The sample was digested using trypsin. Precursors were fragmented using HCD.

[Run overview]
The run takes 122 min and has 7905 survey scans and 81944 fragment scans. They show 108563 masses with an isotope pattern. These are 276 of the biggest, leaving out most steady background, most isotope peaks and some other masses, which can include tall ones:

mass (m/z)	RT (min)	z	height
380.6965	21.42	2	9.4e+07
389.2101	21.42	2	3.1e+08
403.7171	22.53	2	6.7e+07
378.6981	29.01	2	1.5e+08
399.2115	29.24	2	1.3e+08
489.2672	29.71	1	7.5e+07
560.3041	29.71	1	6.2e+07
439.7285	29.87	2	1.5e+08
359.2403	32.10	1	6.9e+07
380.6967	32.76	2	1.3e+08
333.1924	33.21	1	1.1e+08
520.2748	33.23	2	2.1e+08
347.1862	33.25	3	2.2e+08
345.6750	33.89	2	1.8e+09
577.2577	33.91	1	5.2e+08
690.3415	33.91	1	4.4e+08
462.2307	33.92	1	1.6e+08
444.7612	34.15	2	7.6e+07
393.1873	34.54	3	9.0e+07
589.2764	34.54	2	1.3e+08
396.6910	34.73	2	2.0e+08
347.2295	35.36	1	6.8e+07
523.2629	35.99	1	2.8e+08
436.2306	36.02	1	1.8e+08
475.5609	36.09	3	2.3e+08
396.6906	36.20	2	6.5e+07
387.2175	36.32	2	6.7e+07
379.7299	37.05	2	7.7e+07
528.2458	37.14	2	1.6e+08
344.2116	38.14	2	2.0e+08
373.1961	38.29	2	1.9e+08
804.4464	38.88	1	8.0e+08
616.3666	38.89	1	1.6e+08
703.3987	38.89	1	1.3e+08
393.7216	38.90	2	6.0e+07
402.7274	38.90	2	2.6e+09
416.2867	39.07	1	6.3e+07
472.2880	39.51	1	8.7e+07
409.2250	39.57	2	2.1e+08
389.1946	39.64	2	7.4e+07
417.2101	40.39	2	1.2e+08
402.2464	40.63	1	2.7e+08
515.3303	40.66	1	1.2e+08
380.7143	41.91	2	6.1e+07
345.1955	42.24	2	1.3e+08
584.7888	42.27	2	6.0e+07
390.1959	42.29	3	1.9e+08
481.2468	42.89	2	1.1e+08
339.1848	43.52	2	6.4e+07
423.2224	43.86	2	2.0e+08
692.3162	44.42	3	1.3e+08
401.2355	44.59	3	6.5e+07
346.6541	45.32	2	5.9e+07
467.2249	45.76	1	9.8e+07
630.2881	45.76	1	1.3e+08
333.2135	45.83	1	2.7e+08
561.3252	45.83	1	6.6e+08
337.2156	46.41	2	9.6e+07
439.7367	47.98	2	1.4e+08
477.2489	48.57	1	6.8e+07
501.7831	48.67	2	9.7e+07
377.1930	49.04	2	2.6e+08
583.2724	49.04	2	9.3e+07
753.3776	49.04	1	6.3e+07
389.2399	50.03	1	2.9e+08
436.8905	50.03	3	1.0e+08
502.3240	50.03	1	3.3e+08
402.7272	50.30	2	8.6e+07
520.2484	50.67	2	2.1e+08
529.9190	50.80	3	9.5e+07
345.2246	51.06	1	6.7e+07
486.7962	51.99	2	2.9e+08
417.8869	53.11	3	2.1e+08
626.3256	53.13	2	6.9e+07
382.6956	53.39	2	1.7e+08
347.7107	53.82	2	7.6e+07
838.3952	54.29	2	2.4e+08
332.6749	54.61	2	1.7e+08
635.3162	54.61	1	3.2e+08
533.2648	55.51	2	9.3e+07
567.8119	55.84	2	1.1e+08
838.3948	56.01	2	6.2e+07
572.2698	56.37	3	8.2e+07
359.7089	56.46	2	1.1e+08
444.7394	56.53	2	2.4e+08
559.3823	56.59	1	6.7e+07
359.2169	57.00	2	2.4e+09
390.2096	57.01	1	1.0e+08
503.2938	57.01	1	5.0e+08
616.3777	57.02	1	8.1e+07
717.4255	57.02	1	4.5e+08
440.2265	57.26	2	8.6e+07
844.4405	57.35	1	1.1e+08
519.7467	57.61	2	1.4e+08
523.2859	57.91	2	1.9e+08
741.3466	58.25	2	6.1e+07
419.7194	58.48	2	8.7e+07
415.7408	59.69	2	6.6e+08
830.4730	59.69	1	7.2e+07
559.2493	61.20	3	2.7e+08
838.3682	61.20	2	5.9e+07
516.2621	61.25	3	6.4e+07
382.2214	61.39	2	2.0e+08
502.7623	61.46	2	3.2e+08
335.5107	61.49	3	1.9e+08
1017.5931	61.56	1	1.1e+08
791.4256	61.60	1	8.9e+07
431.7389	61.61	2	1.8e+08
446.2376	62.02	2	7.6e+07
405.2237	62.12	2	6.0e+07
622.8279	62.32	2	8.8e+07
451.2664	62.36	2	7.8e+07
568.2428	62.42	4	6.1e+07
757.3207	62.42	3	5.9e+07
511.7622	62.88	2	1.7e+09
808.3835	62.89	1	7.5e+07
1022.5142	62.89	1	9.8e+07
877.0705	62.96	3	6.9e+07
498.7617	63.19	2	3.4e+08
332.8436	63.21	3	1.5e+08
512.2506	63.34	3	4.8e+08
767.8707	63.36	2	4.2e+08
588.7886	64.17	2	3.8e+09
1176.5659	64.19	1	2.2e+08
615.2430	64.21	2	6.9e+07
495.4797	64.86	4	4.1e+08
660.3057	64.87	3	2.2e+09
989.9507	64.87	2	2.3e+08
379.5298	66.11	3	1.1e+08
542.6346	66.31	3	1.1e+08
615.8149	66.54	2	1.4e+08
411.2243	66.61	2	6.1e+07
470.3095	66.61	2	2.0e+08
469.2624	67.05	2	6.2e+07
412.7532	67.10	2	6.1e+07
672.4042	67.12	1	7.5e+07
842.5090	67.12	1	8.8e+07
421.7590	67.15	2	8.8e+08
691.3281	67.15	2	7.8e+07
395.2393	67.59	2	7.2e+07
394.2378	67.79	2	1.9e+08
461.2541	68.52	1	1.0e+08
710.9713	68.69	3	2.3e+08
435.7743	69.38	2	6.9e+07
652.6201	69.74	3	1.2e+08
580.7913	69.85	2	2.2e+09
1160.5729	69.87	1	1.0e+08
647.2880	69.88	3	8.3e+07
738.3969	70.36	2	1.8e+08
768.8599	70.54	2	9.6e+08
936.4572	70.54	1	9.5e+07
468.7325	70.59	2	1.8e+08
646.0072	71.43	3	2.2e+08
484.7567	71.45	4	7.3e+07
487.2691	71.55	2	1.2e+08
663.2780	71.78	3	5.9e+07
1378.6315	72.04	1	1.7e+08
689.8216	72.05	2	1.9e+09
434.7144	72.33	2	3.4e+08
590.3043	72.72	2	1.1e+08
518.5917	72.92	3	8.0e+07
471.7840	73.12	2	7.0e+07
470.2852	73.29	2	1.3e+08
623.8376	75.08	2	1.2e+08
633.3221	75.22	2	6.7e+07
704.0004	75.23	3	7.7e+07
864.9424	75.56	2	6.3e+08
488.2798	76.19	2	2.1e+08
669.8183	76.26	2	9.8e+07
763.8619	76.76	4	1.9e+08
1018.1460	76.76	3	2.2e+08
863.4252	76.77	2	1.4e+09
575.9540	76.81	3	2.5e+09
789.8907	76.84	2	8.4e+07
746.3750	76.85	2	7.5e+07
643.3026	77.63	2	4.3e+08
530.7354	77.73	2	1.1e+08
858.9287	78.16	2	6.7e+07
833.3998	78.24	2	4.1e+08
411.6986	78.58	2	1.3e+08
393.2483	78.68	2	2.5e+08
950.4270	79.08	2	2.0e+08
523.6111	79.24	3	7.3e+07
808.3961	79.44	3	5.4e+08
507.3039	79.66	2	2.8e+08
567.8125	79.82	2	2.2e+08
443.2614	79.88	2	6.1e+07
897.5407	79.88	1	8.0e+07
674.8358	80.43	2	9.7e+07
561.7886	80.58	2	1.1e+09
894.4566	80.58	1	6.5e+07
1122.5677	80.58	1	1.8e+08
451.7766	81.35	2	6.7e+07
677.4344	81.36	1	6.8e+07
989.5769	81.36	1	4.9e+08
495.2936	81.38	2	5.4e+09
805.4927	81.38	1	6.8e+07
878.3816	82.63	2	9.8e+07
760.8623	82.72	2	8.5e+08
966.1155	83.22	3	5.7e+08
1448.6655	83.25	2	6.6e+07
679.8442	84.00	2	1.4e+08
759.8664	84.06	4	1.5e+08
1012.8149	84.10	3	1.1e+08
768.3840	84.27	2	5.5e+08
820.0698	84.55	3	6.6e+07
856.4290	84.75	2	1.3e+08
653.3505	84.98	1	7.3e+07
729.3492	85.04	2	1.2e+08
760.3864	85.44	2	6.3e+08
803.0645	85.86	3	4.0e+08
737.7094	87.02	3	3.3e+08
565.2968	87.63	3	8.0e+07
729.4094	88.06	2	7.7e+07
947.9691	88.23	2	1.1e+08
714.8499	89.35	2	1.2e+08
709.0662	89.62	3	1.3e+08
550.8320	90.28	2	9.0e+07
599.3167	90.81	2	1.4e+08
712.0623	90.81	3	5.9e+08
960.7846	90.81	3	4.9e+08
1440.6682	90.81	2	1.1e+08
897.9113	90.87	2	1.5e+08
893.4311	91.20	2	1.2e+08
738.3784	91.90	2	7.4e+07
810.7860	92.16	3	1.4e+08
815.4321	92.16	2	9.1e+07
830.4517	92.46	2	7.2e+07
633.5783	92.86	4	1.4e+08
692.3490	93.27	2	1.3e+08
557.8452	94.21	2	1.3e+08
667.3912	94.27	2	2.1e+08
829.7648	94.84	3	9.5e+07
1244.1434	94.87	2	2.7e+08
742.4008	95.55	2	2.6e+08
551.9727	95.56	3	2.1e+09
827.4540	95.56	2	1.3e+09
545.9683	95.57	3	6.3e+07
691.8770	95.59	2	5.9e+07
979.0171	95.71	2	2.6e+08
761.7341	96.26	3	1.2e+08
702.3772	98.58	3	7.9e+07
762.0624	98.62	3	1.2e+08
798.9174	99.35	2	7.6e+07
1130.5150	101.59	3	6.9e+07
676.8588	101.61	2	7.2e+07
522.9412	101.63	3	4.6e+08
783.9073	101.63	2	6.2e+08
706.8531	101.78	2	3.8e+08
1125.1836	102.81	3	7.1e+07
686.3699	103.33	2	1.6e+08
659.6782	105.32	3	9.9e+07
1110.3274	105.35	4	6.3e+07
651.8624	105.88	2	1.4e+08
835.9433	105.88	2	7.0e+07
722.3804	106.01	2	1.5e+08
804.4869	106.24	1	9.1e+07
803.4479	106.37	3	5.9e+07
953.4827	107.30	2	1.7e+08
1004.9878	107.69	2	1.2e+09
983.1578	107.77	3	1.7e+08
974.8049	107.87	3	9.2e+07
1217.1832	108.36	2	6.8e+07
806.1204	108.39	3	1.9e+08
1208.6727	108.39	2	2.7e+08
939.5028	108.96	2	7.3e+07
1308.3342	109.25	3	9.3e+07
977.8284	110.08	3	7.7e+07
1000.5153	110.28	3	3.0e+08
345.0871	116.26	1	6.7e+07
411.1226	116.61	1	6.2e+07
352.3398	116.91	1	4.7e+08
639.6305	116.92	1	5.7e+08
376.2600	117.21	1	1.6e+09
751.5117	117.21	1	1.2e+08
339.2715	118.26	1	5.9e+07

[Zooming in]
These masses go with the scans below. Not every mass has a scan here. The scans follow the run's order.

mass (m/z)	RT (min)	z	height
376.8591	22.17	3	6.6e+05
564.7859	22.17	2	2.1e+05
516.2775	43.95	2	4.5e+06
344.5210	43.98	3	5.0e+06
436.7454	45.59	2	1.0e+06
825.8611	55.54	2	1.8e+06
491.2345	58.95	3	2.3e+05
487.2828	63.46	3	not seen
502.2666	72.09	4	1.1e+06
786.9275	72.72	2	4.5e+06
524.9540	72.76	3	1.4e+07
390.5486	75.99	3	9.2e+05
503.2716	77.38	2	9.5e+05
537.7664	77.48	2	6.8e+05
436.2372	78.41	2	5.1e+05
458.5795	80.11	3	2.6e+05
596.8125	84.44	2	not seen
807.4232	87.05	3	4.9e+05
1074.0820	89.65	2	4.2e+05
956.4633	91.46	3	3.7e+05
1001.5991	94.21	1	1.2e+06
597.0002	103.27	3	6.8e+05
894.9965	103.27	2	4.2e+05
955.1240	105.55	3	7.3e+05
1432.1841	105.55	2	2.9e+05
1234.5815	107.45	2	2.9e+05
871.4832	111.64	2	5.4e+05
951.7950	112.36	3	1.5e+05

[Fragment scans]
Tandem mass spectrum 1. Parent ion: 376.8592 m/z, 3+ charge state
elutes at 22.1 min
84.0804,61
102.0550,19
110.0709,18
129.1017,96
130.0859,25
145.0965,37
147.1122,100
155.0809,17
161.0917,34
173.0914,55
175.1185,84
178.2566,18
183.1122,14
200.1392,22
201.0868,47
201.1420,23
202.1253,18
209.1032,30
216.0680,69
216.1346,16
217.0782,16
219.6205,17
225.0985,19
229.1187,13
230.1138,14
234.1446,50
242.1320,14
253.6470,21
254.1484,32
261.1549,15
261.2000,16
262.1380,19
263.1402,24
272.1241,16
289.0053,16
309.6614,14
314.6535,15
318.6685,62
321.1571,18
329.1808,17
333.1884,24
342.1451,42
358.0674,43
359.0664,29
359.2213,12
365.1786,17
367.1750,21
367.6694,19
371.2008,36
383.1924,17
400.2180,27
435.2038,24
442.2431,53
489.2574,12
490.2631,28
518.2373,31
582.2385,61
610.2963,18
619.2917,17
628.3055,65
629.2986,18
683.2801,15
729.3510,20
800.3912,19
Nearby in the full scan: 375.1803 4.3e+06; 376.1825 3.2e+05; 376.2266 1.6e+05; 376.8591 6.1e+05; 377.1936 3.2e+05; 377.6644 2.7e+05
Fragment assignments: y1 147.11; y2 234.14; y3 371.20; y4 442.24; y6 628.31; y6++ 314.65; y7 729.35; y7++ 365.18; y8 800.39; b2 200.14; b3 329.18; b4 400.22; y1-H2O 129.10; y1-NH3 130.09; y2-H2O 216.13; y6-H2O 610.30; b2-NH3 183.11; b4-NH3 383.19; b5-H2O++ 242.13; int. ATG 230.11; int. AEA 272.12; immonium K-NH3 84.08; immonium E 102.06; immonium H 110.07
Hits: {"KAEATGEAHSK": "very strong, 99%"}

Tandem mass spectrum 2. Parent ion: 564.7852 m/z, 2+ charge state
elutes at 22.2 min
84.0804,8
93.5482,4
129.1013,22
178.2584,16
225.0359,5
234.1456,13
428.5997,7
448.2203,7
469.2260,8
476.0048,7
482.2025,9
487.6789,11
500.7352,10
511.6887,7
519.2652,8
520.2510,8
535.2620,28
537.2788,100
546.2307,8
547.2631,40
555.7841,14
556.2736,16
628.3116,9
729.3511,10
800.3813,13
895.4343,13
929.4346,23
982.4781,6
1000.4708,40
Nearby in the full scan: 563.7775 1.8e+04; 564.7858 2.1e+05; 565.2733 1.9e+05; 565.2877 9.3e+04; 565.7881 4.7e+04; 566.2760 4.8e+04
The same neutral mass as scan 1, in a different charge state and at about the same time. Shared peaks include scan 1's y2, y6, y7 and y8.
Fragment assignments: y2 234.15; y6 628.31; y7 729.35; y8 800.38; y9 929.43; y10 1000.47; y10++ 500.74; b9 895.43; b9++ 448.22; b10 982.48; y1-H2O 129.10; p-H2O++ 555.78; p-NH3++ 556.27; immonium K-NH3 84.08
Hits: {"KAEATGEAHSK": "very strong, 99%"}

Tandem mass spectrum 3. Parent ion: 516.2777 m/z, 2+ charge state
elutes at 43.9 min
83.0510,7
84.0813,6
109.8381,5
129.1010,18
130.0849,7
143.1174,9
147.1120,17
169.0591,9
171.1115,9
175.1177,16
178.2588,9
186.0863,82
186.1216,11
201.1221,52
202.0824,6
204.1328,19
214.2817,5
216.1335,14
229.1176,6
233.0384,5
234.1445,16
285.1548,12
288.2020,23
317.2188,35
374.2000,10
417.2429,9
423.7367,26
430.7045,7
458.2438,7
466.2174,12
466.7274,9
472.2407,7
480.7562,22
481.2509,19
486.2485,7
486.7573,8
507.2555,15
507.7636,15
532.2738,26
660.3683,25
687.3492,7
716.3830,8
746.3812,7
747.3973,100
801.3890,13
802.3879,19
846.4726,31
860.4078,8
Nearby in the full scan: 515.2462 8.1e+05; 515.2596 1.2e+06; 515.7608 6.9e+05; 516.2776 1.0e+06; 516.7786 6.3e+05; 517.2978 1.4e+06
Fragment assignments: y1 175.12; y2 288.20; y3 417.24; y4 532.27; y5 660.37; y6 747.40; y6++ 374.20; y7 846.47; y7++ 423.74; y8++ 480.76; b2 186.09; b3 285.15; y8-NH3++ 472.24; b2-NH3 169.06; p-NH3++ 507.76; int. SK 216.13; immonium K-NH3 84.08
Hits: {"ANVSKDELR": "very strong, 99%"}

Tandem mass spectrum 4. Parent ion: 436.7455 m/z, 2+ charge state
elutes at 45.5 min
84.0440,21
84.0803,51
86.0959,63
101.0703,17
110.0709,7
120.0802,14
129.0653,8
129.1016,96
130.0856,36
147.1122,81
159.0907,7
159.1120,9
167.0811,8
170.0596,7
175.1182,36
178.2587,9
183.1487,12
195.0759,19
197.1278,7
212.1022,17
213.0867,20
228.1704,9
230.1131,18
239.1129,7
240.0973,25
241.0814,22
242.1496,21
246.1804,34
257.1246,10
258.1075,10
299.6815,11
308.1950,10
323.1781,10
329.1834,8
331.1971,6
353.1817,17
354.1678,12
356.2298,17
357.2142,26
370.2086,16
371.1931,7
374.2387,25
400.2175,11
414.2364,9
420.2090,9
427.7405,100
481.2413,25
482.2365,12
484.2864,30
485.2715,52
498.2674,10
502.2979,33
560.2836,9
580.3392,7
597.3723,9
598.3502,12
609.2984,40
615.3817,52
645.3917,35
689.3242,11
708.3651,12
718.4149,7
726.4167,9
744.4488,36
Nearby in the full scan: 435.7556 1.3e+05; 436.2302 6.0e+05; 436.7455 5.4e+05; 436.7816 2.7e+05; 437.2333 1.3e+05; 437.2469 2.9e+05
Fragment assignments: y1 147.11; y2 246.18; y3 374.24; y4 502.30; y5 615.38; y5++ 308.20; b2 258.11; b3 371.19; y1-H2O 129.10; y1-NH3 130.09; y2-H2O 228.17; y3-H2O 356.23; y3-NH3 357.21; y4-H2O 484.29; y4-NH3 485.27; y5-NH3 598.35; y5-NH3++ 299.68; y6-H2O 726.42; b2-H2O 240.10; b2-NH3 241.08; b3-H2O 353.18; b3-NH3 354.17; b4-H2O 481.24; b5-H2O 609.30; b6-H2O 708.37; a1 101.07; a2 230.11; p-H2O++ 427.74; int. LQ 242.15; int. QQ 257.12; int. LQQ 370.21; immonium E-H2O 84.04; immonium K-NH3 84.08; immonium L/I 86.10
Hits: {"QELQQVK": "very strong, 99%"}

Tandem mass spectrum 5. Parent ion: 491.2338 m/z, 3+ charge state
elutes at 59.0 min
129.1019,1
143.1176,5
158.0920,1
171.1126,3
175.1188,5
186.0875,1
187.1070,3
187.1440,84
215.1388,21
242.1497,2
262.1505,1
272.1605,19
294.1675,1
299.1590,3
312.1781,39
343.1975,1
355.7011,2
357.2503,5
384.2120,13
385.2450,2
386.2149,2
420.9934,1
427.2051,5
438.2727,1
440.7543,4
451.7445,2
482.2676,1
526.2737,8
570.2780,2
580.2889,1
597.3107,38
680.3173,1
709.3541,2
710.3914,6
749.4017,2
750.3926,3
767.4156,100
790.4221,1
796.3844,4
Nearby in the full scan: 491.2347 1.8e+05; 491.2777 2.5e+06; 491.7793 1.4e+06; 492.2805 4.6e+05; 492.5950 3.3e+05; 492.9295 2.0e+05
Fragment assignments: y1 175.12; y3 386.21; y6 790.42; y9++ 570.28; y1-NH3 158.09
Hits: {"GSSTGYEFKEPNR": "strong, 90%"}

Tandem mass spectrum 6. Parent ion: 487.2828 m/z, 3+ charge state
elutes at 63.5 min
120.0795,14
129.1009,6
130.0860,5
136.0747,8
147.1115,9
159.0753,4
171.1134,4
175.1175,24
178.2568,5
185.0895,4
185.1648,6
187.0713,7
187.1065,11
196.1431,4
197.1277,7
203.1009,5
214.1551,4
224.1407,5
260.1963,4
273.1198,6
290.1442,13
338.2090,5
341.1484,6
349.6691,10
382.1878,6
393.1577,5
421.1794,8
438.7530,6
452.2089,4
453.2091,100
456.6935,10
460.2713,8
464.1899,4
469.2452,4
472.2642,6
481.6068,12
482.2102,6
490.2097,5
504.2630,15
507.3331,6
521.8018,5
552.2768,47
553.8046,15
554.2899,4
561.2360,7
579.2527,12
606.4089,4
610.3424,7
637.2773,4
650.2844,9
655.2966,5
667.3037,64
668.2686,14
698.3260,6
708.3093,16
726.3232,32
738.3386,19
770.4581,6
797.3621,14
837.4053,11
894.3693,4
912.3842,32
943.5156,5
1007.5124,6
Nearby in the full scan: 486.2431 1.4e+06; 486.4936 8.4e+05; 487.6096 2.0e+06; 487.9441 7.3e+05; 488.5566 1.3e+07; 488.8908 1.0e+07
Fragment assignments: nothing assigned
Hits: no peptide assigned

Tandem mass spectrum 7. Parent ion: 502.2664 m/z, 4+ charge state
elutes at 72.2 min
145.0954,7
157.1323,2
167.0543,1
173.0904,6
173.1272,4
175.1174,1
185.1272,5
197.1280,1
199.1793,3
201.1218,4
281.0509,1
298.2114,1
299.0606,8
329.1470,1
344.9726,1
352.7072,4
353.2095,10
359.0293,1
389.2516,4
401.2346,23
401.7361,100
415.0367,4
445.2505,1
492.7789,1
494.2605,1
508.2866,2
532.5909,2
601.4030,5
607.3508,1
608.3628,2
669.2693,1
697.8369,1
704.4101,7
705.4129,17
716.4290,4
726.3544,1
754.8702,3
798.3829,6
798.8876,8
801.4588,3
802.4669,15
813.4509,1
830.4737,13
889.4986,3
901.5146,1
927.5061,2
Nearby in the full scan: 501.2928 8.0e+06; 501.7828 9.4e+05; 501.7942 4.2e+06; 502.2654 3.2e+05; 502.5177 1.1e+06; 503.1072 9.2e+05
Fragment assignments: y9 927.51; y14++ 697.84; y15++ 726.35; y16++ 754.87; y17++ 798.38; y17+++ 532.59; b2 185.13; b3 298.21; b10 813.45; a2 157.13; y17++ isotope 798.89
Hits: {"IALISGGGSGHEPTHAGFIGK": "strong, 90%"}

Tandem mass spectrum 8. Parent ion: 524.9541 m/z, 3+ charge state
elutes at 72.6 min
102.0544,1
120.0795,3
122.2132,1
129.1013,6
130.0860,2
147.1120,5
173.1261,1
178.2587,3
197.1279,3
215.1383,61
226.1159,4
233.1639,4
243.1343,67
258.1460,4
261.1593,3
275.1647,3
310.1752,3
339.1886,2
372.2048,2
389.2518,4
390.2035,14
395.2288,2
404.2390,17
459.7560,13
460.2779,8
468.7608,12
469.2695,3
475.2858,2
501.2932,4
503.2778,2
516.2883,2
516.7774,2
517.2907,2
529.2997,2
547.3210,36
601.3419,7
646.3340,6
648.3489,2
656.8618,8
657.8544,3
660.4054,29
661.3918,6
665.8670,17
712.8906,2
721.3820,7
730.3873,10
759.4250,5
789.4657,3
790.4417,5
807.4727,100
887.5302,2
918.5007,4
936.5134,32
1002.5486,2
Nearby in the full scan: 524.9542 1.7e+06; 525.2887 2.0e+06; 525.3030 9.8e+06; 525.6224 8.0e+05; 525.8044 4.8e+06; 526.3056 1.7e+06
Fragment assignments: y1 147.11; y4 517.29; y5 646.33; y6 759.43; y7 887.53; y8++ 501.29; y10++ 601.34; y11++ 665.87; y12++ 730.39; b2 243.13; y1-H2O 129.10; y1-NH3 130.09; y2-NH3 258.15; y11-H2O++ 656.86; y12-H2O++ 721.38; a2 215.14; immonium E 102.05
Hits: {"LEESLNKLELEQK": "very strong, 99%"}

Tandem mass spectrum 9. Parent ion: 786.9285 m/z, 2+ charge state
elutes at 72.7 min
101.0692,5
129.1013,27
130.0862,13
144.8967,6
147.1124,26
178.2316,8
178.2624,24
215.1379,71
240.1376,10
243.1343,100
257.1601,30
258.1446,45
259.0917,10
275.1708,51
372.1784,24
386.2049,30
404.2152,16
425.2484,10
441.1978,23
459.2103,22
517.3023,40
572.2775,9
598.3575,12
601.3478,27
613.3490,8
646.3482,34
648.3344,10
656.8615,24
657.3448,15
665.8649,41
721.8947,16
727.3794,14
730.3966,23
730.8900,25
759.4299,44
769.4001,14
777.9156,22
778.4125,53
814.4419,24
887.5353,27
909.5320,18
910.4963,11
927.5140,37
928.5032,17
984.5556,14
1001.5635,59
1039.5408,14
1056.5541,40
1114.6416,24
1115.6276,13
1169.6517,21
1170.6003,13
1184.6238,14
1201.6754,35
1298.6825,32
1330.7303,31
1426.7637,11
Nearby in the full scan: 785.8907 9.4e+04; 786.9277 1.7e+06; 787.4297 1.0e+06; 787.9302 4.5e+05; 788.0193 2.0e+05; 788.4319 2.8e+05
Same neutral mass as scan 8, at another charge and at about the same time. Recurring here: that scan's y1, y4, y5, y6, y7, y10++, y11++ and y12++.
Fragment assignments: y1 147.11; y2 275.17; y3 404.22; y4 517.30; y5 646.35; y6 759.43; y7 887.54; y8 1001.56; y9 1114.64; y10 1201.68; y10++ 601.35; y11 1330.73; y11++ 665.86; y12++ 730.40; b2 243.13; b3 372.18; b4 459.21; b7 814.44; b8 927.51; b9 1056.55; b10 1169.65; b11 1298.68; b12 1426.76; y1-H2O 129.10; y1-NH3 130.09; y2-H2O 257.16; y2-NH3 258.14; y3-H2O 386.20; y8-NH3 984.56; y11-H2O++ 656.86; y11-NH3++ 657.34; b4-H2O 441.20; b8-NH3 910.50; b9-NH3 1039.54; a2 215.14; p-H2O++ 777.92; p-NH3++ 778.41; int. EE 259.09
Hits: {"LEESLNKLELEQK": "very strong, 99%"}

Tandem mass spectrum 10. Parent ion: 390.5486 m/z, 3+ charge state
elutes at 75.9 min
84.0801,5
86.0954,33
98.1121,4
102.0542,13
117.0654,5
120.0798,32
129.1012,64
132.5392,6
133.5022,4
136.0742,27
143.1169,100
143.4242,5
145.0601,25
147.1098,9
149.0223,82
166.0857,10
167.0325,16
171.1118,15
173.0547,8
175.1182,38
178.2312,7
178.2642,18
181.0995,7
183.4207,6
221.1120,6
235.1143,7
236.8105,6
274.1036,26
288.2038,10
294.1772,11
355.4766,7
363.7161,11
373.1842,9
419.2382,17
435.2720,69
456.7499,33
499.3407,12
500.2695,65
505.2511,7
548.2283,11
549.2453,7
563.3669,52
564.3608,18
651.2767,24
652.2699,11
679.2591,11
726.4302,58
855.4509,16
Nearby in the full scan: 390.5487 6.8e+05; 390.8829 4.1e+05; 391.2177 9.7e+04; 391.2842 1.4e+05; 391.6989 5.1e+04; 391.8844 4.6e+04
Fragment assignments: y1 175.12; y2 288.20; y3 435.27; y4 563.37; y5 726.43; y5++ 363.72; y7++ 456.75; y8++ 500.27; b2 171.11; y6-H2O++ 419.24; a2 143.12; int. SG-CO 117.07; int. SG 145.06; int. SGE 274.10; immonium K-NH3 84.08; immonium L/I 86.10; immonium E 102.05; immonium F 120.08; immonium Y 136.07
Hits: {"GLSGEYKFLR": "very strong, 99%"}

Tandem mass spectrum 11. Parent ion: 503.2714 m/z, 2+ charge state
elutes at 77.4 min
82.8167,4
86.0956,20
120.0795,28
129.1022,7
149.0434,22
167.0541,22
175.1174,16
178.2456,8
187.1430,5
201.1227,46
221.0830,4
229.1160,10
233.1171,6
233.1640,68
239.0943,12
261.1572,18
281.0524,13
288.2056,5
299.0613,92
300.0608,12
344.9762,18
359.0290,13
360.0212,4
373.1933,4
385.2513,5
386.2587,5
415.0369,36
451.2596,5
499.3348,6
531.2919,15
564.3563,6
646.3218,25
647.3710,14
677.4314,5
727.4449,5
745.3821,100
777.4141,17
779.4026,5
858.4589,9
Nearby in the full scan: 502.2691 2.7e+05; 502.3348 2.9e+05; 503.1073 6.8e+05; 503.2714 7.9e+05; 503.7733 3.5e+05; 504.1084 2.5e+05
Fragment assignments: y1 175.12; y2 288.21; y4 531.29; y5 646.32; y6 745.38; y6++ 373.19; y7 858.46; b2 261.16; a2 233.16; immonium L/I 86.10; immonium F 120.08
Hits: {"FIVDNELR": "strong, 95%"}

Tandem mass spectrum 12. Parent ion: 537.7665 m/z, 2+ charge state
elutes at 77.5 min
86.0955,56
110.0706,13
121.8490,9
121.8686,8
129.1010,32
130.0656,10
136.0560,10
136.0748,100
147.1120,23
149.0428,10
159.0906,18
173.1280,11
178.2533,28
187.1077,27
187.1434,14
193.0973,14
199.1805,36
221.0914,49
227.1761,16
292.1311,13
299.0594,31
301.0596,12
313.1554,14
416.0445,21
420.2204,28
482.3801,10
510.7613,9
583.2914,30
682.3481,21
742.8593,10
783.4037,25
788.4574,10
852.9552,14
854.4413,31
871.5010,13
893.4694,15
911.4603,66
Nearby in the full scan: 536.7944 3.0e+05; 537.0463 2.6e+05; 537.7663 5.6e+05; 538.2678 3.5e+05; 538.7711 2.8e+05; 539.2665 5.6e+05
Fragment assignments: y1 147.11; y3 420.22; y4 583.29; y5 682.35; y6 783.40; y7 854.44; y8 911.46; b2 221.09; b3 292.13; y1-H2O 129.10; y8-H2O 893.47; a2 193.10; immonium Y 136.07; immonium W 159.09
Hits: {"YGATVYSWK": "very strong, 99%"}

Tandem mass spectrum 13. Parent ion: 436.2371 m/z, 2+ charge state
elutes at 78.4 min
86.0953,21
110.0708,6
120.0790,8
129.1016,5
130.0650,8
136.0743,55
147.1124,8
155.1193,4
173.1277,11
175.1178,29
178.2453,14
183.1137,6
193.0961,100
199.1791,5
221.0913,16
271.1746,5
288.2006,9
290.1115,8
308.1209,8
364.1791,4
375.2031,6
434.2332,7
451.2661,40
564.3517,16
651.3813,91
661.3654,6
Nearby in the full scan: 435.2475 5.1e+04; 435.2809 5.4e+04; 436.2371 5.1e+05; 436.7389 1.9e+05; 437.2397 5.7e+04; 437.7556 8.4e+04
Fragment assignments: y1 175.12; y2 288.20; y3 451.27; y4 564.35; y5 651.38; b2 221.09; b3 308.12; y2-NH3 271.17; y3-NH3 434.23; b3-H2O 290.11; a2 193.10; immonium L/I 86.10; immonium Y 136.07
Hits: {"GYSLYIR": "very strong, 99%"}

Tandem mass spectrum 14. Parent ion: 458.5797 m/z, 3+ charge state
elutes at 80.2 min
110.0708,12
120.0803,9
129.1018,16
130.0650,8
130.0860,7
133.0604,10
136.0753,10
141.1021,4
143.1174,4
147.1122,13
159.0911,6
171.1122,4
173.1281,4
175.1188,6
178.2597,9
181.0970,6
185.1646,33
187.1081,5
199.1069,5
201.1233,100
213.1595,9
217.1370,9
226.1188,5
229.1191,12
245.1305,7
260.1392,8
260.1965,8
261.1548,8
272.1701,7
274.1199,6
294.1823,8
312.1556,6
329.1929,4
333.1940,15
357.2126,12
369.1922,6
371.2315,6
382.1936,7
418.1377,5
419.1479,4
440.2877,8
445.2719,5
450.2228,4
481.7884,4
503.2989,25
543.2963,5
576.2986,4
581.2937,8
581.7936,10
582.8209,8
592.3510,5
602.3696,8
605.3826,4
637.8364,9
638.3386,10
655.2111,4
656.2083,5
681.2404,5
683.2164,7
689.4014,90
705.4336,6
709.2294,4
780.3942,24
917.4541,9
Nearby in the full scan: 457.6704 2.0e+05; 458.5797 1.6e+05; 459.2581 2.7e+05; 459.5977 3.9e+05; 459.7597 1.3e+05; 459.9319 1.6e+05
Fragment assignments: y1 147.11; y5 576.30; y7 780.39; y8 917.45; y10++ 581.29; y11++ 637.84; b2 213.16; y1-H2O 129.10; y1-NH3 130.09; y8-H2O++ 450.22; a2 185.16; int. MLH 382.19; immonium H 110.07; immonium F 120.08; y10++ isotope 581.79; y11++ isotope 638.34
Hits: {"VLMLHGFVQSDK": "very strong, 99%"}

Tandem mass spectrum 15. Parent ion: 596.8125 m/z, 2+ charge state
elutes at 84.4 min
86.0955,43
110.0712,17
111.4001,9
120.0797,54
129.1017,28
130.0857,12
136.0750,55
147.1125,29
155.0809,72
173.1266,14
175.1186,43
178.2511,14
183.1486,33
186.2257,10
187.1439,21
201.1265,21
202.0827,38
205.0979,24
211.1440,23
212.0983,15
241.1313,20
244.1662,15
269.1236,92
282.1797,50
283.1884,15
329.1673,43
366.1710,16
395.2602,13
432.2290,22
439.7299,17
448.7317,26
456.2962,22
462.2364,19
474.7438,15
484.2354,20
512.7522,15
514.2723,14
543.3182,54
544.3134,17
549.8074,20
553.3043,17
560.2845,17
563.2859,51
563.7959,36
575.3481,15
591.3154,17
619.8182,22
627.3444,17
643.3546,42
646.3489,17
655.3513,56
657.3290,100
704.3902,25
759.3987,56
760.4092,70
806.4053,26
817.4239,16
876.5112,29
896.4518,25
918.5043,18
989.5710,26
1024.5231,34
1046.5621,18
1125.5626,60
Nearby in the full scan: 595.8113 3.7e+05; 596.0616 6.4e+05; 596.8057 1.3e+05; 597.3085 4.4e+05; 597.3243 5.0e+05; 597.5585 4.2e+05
Fragment assignments: nothing assigned
Hits: unknown

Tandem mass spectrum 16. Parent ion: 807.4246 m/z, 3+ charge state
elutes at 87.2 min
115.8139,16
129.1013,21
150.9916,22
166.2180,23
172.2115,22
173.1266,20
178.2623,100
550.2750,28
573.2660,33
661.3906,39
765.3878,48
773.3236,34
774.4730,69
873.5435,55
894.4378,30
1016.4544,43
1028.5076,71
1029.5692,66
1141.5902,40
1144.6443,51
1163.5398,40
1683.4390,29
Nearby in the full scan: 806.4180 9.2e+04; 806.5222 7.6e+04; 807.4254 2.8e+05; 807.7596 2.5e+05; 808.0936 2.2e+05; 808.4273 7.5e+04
Fragment assignments: y6 661.39; y7 774.47; y8 873.54; b11 1163.54; y1-H2O 129.10; b11-H2O++ 573.27
Hits: {"KVGGTIDDTEM(+15.99)IDGVVLTQTAIK": "weak, 60%", "none of these": "weak, 40%"}

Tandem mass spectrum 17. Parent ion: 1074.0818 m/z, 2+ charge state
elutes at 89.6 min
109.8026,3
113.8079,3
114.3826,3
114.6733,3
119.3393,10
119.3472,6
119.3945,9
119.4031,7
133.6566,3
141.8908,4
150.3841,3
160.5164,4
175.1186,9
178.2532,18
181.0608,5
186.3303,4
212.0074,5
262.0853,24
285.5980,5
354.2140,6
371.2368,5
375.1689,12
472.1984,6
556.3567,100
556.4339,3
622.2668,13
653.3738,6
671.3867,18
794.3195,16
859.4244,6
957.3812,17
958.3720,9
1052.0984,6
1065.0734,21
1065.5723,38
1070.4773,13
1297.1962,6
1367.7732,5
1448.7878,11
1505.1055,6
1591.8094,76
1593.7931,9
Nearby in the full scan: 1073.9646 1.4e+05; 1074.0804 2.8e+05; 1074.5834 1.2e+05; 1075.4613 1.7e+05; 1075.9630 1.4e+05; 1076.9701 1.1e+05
Fragment assignments: nothing assigned
Hits: unknown

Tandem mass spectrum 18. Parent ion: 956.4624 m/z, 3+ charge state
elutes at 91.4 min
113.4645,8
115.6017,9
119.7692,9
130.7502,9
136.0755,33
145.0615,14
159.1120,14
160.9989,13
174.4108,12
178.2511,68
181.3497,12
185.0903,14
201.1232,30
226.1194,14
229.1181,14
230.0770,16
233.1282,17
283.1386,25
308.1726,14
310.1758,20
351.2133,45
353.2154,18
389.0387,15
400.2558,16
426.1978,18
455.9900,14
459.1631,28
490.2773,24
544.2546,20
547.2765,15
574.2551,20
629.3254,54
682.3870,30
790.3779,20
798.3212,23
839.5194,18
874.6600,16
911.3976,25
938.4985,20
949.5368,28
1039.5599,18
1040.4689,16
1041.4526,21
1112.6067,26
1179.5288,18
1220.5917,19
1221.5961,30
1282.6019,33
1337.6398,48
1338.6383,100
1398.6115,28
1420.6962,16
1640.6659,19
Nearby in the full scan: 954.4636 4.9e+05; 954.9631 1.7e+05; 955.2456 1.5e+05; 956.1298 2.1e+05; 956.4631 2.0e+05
Fragment assignments: y2 310.18; y6 798.32; y7 911.40; y13 1640.67; b4 400.26; b7 682.39; b10 949.54; b11 1112.61; immonium Y 136.08
Hits: {"KLSAPGQPGLYIDQDELEIDEDEYK picked at isotope +2": "strong, 90%"}

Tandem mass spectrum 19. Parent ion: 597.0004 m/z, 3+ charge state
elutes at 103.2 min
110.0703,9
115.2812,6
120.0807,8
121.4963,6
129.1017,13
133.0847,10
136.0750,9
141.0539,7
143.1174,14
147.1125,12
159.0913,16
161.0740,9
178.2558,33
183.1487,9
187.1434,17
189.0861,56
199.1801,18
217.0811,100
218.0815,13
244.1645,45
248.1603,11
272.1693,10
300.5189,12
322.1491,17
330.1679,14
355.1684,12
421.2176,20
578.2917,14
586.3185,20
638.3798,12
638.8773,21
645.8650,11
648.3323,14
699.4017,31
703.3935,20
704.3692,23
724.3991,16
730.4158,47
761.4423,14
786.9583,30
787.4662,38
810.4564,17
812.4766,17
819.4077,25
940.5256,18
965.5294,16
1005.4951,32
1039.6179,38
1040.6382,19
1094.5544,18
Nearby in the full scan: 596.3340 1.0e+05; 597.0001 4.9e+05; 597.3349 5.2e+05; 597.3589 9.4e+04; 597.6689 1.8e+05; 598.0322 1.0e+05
Fragment assignments: y1 147.11; y2 244.16; y5 586.32; y6 699.40; y7 812.48; y9 1039.62; y11++ 638.38; y13++ 730.42; y14++ 786.96; b2 217.08; b3 330.17; y1-H2O 129.10; a2 189.09; int. PSH 322.15; int. PSHV 421.22; immonium H 110.07; y14++ isotope 787.47
Hits: {"SELPSHVVQLLDNLPK": "very strong, 99%"}

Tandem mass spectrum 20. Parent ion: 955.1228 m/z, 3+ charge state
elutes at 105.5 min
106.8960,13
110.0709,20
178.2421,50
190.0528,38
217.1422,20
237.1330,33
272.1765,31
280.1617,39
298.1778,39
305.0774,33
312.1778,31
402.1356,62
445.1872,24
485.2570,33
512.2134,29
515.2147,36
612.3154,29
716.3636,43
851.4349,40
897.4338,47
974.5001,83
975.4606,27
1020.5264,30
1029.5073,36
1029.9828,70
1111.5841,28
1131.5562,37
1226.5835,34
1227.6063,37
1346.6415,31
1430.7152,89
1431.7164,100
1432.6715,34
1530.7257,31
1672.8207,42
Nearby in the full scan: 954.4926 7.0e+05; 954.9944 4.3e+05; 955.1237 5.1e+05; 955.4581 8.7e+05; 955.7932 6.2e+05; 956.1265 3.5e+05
Fragment assignments: y2 312.18; y9 1111.58; y12 1430.72; y17++ 974.50; y20++ 1131.56; b1 190.05; b2 305.08; b3 402.14; b4 515.21; y18-H2O++ 1029.51; y18-NH3++ 1029.98; int. PLS 298.18; immonium H 110.07; y12 isotope 1431.72
Hits: {"(+42.01)-M(+15.99)DPLSSVQPASYVGFDTITNQIEHR": "strong, 90%"}

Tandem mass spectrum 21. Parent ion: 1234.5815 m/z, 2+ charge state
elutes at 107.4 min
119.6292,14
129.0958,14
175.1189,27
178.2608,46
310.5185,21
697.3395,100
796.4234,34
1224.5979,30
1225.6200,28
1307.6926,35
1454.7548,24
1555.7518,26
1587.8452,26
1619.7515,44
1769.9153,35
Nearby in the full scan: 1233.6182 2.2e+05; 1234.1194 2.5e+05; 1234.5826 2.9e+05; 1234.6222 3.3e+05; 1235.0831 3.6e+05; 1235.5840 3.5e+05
Fragment assignments: y1 175.12; y6 697.34; y7 796.42; y11 1224.60; y14 1619.75; y14-CH4SO 1555.75
Hits: {"YNDELTLTFM(+15.99)SNNLVGGFFNR": "strong, 90%"}

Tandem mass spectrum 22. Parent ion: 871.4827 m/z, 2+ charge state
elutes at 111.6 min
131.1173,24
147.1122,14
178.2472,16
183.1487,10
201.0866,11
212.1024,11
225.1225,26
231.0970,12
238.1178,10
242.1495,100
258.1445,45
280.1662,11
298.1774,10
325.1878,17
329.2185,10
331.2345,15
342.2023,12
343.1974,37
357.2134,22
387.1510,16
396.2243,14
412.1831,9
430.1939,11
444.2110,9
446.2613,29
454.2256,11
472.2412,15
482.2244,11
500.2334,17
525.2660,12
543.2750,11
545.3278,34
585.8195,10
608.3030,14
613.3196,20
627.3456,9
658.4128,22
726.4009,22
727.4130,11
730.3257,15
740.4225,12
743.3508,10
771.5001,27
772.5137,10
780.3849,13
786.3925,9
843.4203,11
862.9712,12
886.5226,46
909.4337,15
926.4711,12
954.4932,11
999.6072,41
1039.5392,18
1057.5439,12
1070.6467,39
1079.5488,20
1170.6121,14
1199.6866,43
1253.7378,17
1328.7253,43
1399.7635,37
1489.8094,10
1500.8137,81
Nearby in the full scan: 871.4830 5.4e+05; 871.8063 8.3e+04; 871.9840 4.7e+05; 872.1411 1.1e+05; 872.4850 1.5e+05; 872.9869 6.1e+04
Fragment assignments: y5 658.41; y6 771.50; y11 1399.76; y12 1500.81; b2 242.15; b3 343.20; b4 472.24; b7 843.42; y10-NH3++ 627.35; b2-NH3 225.12; b3-H2O 325.19; b4-H2O 454.23; p-NH3++ 862.97; int. ELEQ 500.23
Hits: {"QLTEELEQLRAKQR": "strong, 85%", "none of these": "very weak, 15%"}

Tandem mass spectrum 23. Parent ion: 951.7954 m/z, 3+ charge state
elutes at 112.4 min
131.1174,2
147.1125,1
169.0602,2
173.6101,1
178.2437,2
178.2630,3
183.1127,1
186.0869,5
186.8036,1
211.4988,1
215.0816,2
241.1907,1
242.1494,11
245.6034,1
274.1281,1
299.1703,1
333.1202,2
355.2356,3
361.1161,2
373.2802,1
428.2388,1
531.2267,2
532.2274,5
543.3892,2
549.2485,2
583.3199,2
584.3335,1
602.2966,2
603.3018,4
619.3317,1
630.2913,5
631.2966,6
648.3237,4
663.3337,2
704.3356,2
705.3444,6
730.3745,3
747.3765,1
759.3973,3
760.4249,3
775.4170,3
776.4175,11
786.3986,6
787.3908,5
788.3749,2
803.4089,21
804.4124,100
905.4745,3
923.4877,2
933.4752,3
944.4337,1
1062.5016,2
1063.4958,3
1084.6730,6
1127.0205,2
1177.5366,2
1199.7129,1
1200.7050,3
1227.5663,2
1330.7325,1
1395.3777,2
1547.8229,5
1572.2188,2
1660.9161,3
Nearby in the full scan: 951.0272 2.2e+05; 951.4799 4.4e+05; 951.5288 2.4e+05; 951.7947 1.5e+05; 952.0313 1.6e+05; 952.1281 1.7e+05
Fragment assignments: y1 147.11; y18++ 1062.50; y19++ 1127.02; b2 186.09; b3 299.17; b8 786.40; y6-H2O 788.37; b2-NH3 169.06
Hits: {"GQLTTVEGLLSEM(+15.99)IDDLSQDQEMRK picked at isotope +1": "weak, 55%", "GQLTTVEGLLSEMIDDLSQDQEM(+15.99)RK picked at isotope +1": "very weak, 30%", "none of these": "very weak, 15%"}
The fragments leave the site open.

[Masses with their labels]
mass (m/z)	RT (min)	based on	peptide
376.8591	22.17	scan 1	KAEATGEAHSK
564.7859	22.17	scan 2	KAEATGEAHSK
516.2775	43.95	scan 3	ANVSKDELR
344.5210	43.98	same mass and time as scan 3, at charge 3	ANVSKDELR
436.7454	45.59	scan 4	QELQQVK
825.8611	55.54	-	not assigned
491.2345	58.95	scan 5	GSSTGYEFKEPNR
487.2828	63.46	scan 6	not assigned
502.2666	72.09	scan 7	IALISGGGSGHEPTHAGFIGK
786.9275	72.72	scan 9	LEESLNKLELEQK
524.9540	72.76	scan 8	LEESLNKLELEQK
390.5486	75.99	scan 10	GLSGEYKFLR
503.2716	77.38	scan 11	FIVDNELR
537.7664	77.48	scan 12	YGATVYSWK
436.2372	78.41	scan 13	GYSLYIR
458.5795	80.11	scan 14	VLMLHGFVQSDK
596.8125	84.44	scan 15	not assigned
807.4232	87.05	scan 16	KVGGTIDDTEM(+15.99)IDGVVLTQTAIK (uncertain)
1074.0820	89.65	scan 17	not assigned
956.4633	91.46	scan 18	KLSAPGQPGLYIDQDELEIDEDEYK picked at isotope +2
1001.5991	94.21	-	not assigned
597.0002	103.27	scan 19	SELPSHVVQLLDNLPK
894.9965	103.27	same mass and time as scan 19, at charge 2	SELPSHVVQLLDNLPK
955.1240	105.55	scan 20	(+42.01)-M(+15.99)DPLSSVQPASYVGFDTITNQIEHR
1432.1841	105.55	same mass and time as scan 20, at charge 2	(+42.01)-M(+15.99)DPLSSVQPASYVGFDTITNQIEHR
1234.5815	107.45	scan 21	YNDELTLTFM(+15.99)SNNLVGGFFNR
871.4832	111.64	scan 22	QLTEELEQLRAKQR
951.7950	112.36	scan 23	GQLTTVEGLLSEM(+15.99)IDDLSQDQEMRK picked at isotope +1 (site uncertain)